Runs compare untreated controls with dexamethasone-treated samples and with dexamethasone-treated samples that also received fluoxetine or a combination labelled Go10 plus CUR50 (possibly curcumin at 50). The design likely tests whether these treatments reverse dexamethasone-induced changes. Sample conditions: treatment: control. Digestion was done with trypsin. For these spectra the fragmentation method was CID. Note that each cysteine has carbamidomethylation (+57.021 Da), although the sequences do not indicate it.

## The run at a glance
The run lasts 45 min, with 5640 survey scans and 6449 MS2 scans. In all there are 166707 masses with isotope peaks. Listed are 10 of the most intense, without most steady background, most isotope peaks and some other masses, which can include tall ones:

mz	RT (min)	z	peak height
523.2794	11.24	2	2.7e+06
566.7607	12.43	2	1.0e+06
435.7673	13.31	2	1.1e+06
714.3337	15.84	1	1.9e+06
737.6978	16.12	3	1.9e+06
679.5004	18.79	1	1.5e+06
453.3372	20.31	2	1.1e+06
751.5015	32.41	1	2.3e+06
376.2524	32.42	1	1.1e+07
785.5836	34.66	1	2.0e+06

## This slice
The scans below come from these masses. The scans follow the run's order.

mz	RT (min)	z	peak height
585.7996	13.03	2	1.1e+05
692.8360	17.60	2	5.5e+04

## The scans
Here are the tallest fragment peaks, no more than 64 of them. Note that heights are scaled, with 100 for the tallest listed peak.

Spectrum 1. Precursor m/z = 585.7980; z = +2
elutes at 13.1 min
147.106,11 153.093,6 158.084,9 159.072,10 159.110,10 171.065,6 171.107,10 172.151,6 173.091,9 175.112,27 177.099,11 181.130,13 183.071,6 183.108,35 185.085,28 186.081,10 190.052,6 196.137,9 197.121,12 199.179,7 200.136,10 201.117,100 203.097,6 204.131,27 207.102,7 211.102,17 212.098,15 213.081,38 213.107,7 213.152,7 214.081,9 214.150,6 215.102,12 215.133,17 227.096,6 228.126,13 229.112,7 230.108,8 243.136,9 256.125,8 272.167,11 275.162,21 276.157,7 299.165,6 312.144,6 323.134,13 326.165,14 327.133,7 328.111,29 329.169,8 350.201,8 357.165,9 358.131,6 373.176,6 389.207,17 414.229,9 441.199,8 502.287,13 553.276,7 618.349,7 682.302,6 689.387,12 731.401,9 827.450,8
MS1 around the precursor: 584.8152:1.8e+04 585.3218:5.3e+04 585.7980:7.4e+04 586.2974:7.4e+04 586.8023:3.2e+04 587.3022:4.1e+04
What each peak is: 147.106: y(1), 204.131: y(2), 275.162: y(3), 389.207: y(4), 502.287: y(5), 827.450: y(8), 414.229: y(8)^2, 229.112: b(2), 441.199: b(4), 243.136: y(5)-NH3^2, 211.102: b(2)-H2O, 201.117: a(2), 299.165: int INA, 312.144: int VDP, 326.165: int PDI, 328.111: int DPD
Likeliest peptide: EVDPDIINAGK
Match probability: 99%

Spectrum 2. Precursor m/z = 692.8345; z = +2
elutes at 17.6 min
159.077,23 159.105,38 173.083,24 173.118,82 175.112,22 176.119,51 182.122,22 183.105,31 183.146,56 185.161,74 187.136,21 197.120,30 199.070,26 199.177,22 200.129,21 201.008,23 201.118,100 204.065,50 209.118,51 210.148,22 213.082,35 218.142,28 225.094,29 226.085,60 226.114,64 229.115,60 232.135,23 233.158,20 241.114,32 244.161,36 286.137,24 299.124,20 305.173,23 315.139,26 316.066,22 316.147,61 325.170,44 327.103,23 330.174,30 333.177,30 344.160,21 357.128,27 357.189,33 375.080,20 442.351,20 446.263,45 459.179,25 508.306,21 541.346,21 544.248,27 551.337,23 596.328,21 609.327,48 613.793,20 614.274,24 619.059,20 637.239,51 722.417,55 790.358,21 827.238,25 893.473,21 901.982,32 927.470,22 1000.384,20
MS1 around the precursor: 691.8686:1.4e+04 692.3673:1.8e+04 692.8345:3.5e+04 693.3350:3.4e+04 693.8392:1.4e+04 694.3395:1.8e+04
What each peak is: 175.112: y(1), 232.135: y(2), 333.177: y(3), 446.263: y(4), 609.327: y(5), 722.417: y(6), 229.115: b(2), 459.179: b(4), 201.118: a(2), 316.147: a(3)
Likeliest peptide: LDDDGFLYITGR
Match probability: 99%

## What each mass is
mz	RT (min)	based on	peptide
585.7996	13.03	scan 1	EVDPDIINAGK
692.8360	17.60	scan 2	LDDDGFLYITGR